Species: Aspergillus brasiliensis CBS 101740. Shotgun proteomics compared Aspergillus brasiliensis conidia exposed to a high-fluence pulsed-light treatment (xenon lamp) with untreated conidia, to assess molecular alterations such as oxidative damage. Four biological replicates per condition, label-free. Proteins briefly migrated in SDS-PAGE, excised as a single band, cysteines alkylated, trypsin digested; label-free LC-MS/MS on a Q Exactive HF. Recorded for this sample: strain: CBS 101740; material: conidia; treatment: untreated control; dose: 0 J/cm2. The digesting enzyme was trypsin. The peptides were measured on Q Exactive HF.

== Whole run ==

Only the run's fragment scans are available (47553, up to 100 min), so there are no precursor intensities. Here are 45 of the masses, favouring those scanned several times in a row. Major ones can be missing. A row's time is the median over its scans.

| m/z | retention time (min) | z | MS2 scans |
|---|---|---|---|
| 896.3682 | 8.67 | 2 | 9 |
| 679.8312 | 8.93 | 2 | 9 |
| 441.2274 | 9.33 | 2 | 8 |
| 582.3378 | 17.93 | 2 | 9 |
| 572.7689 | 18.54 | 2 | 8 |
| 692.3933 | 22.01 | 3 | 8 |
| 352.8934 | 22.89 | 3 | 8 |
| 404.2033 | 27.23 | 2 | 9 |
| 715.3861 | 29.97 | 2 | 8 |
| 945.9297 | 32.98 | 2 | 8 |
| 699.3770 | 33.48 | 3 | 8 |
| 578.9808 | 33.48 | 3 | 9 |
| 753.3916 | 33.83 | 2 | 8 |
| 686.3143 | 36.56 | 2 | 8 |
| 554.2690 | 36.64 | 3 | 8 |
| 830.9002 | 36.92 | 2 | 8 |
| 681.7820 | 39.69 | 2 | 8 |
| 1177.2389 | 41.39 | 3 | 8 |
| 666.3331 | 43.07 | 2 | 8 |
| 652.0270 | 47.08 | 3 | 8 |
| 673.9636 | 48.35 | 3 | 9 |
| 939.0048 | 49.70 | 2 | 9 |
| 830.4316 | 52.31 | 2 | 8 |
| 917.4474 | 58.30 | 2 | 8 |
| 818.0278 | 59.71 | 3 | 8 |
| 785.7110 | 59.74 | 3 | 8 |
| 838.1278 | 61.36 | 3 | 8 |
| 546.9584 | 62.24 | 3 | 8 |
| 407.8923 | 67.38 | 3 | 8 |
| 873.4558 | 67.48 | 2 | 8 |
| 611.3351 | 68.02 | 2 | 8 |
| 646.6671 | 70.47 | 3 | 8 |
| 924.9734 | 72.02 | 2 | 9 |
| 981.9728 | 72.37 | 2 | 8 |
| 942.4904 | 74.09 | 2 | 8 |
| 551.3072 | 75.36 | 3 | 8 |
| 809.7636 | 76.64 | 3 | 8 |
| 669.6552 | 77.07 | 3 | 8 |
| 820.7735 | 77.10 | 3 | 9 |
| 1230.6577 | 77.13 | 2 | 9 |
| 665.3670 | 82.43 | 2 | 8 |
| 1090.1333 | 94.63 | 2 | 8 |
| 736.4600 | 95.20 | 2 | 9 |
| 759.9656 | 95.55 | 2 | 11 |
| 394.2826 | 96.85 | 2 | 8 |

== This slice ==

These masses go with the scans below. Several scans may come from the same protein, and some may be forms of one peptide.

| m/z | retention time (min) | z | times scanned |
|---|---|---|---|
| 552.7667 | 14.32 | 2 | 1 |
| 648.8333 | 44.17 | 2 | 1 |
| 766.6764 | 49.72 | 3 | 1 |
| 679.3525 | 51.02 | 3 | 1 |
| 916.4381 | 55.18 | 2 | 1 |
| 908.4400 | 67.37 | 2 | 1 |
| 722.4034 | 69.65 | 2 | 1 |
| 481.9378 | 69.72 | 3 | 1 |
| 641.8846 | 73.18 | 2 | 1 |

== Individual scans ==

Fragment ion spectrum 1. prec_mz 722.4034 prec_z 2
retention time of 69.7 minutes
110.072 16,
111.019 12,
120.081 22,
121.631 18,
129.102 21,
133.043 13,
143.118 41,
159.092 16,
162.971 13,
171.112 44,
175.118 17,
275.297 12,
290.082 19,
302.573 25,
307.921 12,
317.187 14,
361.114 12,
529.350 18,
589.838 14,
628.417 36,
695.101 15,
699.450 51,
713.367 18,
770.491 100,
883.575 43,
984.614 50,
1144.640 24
Peaks accounted for: {"y1": 175.118, "y3": 317.187, "y5": 529.350, "y6": 628.417, "y7": 699.450, "y8": 770.491, "y9": 883.575, "y10": 984.614, "y11": 1144.640, "b2": 171.112, "a2": 143.118, "internal EC[Carbamidomethyl]": 290.082, "internal AEC[Carbamidomethyl]": 361.114, "imm C(cam)": 133.043}
What it could be:
1) VAEC[Carbamidomethyl]TLAAVVLAAR [firm]
Source protein: Galactokinase (ASPBRDRAFT_125845, A0A1L9UJQ8)

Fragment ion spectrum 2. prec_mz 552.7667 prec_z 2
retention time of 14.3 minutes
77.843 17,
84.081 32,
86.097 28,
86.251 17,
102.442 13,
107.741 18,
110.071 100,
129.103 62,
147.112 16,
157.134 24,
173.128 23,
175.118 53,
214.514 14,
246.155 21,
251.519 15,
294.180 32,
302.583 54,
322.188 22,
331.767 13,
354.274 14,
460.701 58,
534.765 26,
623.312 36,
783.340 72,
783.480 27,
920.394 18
Peaks accounted for: {"y1": 175.118, "y2": 246.155, "y5": 623.312, "y6": 783.340, "y7": 920.394, "y7(2+)": 460.701, "b3": 322.188, "a2": 157.134, "imm L/I": 86.097, "imm H": 110.071}
What it could be:
1) ALHC[Carbamidomethyl]FTEAR [firm]
Source protein: Galactokinase (ASPBRDRAFT_125845, A0A1L9UJQ8)

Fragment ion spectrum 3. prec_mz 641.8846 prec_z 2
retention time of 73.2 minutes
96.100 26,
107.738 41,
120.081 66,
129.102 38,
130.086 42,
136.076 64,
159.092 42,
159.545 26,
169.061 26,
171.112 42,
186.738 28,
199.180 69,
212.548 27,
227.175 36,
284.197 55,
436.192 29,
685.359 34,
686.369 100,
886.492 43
Peaks accounted for: {"y6": 686.369, "y8": 886.492, "b2": 227.175, "b3": 284.197, "y1-H2O": 129.102, "y1-NH3": 130.086, "a2": 199.180, "internal LG": 171.112}
What it could be:
1) LLGITVPELEAK [good]
Source protein: Galactokinase (ASPBRDRAFT_125845, A0A1L9UJQ8)

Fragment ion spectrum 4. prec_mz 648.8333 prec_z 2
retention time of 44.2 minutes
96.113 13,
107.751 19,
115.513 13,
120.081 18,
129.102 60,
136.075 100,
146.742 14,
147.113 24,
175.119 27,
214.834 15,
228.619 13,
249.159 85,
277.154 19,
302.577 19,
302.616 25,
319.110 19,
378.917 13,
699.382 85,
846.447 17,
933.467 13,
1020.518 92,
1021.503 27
Peaks accounted for: {"y1": 175.119, "y6": 699.382, "y7": 846.447, "y8": 933.467, "y9": 1020.518, "b2": 277.154, "a2": 249.159, "imm F": 120.081, "imm Y": 136.075}
What it could be:
1) YLSSFPVQAER [firm]
Source protein: Galactokinase (ASPBRDRAFT_125845, A0A1L9UJQ8)

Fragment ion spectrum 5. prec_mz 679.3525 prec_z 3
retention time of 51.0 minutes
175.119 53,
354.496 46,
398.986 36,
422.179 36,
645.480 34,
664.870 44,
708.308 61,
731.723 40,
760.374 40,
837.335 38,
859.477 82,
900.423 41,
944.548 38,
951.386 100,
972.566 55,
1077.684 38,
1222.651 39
Peaks accounted for: {"y1": 175.119, "y3": 422.179, "y6": 708.308, "y8": 951.386, "b7": 859.477, "b8": 972.566, "b11(2+)": 664.870}
What it could be:
1) RIQYLGQLLNESQASC[Carbamidomethyl]R [good]
Source protein: Galactokinase (ASPBRDRAFT_125845, A0A1L9UJQ8)

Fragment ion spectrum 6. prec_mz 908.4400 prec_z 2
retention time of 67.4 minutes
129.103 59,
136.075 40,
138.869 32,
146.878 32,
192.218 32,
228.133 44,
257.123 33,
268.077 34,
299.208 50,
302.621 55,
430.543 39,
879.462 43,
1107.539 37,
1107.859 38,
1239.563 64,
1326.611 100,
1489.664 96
Peaks accounted for: {"y8": 879.462, "y12": 1239.563, "y13": 1326.611, "y14": 1489.664, "b3": 228.133, "imm Y": 136.075}
What it could be:
1) AVGVYSGGMDQAASIFSR [good]
Source protein: Galactokinase (ASPBRDRAFT_125845, A0A1L9UJQ8)

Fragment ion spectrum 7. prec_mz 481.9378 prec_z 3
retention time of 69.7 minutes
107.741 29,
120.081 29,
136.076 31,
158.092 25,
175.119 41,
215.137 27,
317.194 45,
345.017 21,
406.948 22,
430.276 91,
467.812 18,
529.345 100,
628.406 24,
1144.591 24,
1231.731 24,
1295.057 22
Same neutral mass as scan 1, in a different charge state and at about the same time. The peaks in common include that scan's y1, y3 and y5.
Peaks accounted for: {"y1": 175.119, "y3": 317.194, "y4": 430.276, "y5": 529.345, "y1-NH3": 158.092, "internal TL": 215.137}
What it could be:
1) VAEC[Carbamidomethyl]TLAAVVLAAR [good]
Source protein: Galactokinase (ASPBRDRAFT_125845, A0A1L9UJQ8)

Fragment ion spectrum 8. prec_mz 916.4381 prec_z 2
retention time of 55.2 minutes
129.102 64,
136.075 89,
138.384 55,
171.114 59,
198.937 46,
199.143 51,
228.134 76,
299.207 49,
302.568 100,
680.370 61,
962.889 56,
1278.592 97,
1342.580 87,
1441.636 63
Peaks accounted for: {"y6": 680.370, "y13": 1342.580, "b2": 171.114, "b3": 228.134, "imm Y": 136.075}
What it could be:
1) AVGVYSGGM[Oxidation]DQAASIFSR [tentative]
Source protein: Galactokinase (ASPBRDRAFT_125845, A0A1L9UJQ8), if the peptide is right

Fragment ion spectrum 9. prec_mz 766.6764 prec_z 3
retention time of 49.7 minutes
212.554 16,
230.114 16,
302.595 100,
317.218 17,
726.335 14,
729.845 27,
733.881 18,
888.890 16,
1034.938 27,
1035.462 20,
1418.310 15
Peaks accounted for: {"y12(2+)": 729.845, "y15(2+)": 888.890, "y17(2+)": 1034.938, "b2": 230.114}
What it could be:
1) TQYEC[Carbamidomethyl]SAPEVDDIC[Carbamidomethyl]DIARR [tentative]
Source protein: Galactokinase (ASPBRDRAFT_125845, A0A1L9UJQ8), if the peptide is right

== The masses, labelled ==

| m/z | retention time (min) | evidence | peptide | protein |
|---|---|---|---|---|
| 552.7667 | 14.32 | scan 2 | ALHC[Carbamidomethyl]FTEAR | Galactokinase (A0A1L9UJQ8) |
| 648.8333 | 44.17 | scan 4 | YLSSFPVQAER | Galactokinase (A0A1L9UJQ8) |
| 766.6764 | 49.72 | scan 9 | TQYEC[Carbamidomethyl]SAPEVDDIC[Carbamidomethyl]DIARR (uncertain) | Galactokinase (A0A1L9UJQ8), if the peptide is right |
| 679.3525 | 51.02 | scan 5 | RIQYLGQLLNESQASC[Carbamidomethyl]R | Galactokinase (A0A1L9UJQ8) |
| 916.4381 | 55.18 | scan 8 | AVGVYSGGM[Oxidation]DQAASIFSR (uncertain) | Galactokinase (A0A1L9UJQ8), if the peptide is right |
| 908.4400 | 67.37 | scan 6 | AVGVYSGGMDQAASIFSR | Galactokinase (A0A1L9UJQ8) |
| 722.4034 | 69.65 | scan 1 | VAEC[Carbamidomethyl]TLAAVVLAAR | Galactokinase (A0A1L9UJQ8) |
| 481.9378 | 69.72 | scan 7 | VAEC[Carbamidomethyl]TLAAVVLAAR | Galactokinase (A0A1L9UJQ8) |
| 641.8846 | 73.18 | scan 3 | LLGITVPELEAK | Galactokinase (A0A1L9UJQ8) |

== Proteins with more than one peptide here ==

- Scans 1, 2, 3, 4, 5, 6 and 7: 6 peptides of Galactokinase (ASPBRDRAFT_125845, A0A1L9UJQ8). These scans cover residues 212-229, 281-294, 357-379, 386-394 and 413-429 of its 540 residues. Scans 8 and 9 may belong here too.